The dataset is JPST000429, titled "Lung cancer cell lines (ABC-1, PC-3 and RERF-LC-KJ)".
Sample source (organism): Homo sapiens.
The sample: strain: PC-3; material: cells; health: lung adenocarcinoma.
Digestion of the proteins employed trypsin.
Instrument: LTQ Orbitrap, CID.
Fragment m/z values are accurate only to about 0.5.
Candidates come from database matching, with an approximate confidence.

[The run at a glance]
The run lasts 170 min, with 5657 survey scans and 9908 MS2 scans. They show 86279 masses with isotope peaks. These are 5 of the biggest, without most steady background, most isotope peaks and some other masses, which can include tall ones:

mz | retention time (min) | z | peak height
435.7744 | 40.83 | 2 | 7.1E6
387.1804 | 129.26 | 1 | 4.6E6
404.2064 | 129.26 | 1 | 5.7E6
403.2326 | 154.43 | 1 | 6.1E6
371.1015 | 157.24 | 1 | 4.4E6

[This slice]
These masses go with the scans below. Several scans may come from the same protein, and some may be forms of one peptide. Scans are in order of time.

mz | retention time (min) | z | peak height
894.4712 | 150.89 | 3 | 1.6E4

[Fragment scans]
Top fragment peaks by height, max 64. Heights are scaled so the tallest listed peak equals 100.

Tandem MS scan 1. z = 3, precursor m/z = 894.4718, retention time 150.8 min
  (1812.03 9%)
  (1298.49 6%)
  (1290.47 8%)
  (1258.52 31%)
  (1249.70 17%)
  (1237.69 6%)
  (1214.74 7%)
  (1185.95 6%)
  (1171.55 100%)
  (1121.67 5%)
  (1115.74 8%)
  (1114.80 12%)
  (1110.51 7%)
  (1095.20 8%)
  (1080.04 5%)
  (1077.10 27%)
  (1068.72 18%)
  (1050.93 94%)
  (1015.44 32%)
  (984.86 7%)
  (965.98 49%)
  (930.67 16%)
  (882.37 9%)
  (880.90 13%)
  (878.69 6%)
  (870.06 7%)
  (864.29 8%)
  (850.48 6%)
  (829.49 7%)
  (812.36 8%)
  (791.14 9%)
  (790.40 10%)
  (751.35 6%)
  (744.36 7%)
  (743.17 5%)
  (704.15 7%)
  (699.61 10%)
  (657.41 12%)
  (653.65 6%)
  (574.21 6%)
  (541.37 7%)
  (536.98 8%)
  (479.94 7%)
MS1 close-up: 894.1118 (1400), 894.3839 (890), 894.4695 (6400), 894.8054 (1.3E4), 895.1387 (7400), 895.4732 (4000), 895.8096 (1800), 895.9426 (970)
Suggested sequence: EGEEADAPGVIPGIVGAVVVAVAGAISSF
Reliability: tentative
Source protein: CD99 antigen (CD99, P14209), if the peptide is right
Fragment annotation:
* 751.35 = y8
* 880.90 = b19^2
* 930.67 = b20^2
* 965.98 = b21^2
* 1015.44 = b22^2
* 1050.93 = b23^2
* 1068.72 = b11
* 1114.80 = b25^2
* 1171.55 = b26^2
* 1249.70 = b28-H2O^2
* 1258.52 = b28^2

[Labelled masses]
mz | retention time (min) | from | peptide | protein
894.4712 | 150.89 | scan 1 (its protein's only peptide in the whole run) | EGEEADAPGVIPGIVGAVVVAVAGAISSF (uncertain) | CD99, if the peptide is right (rests on one peptide)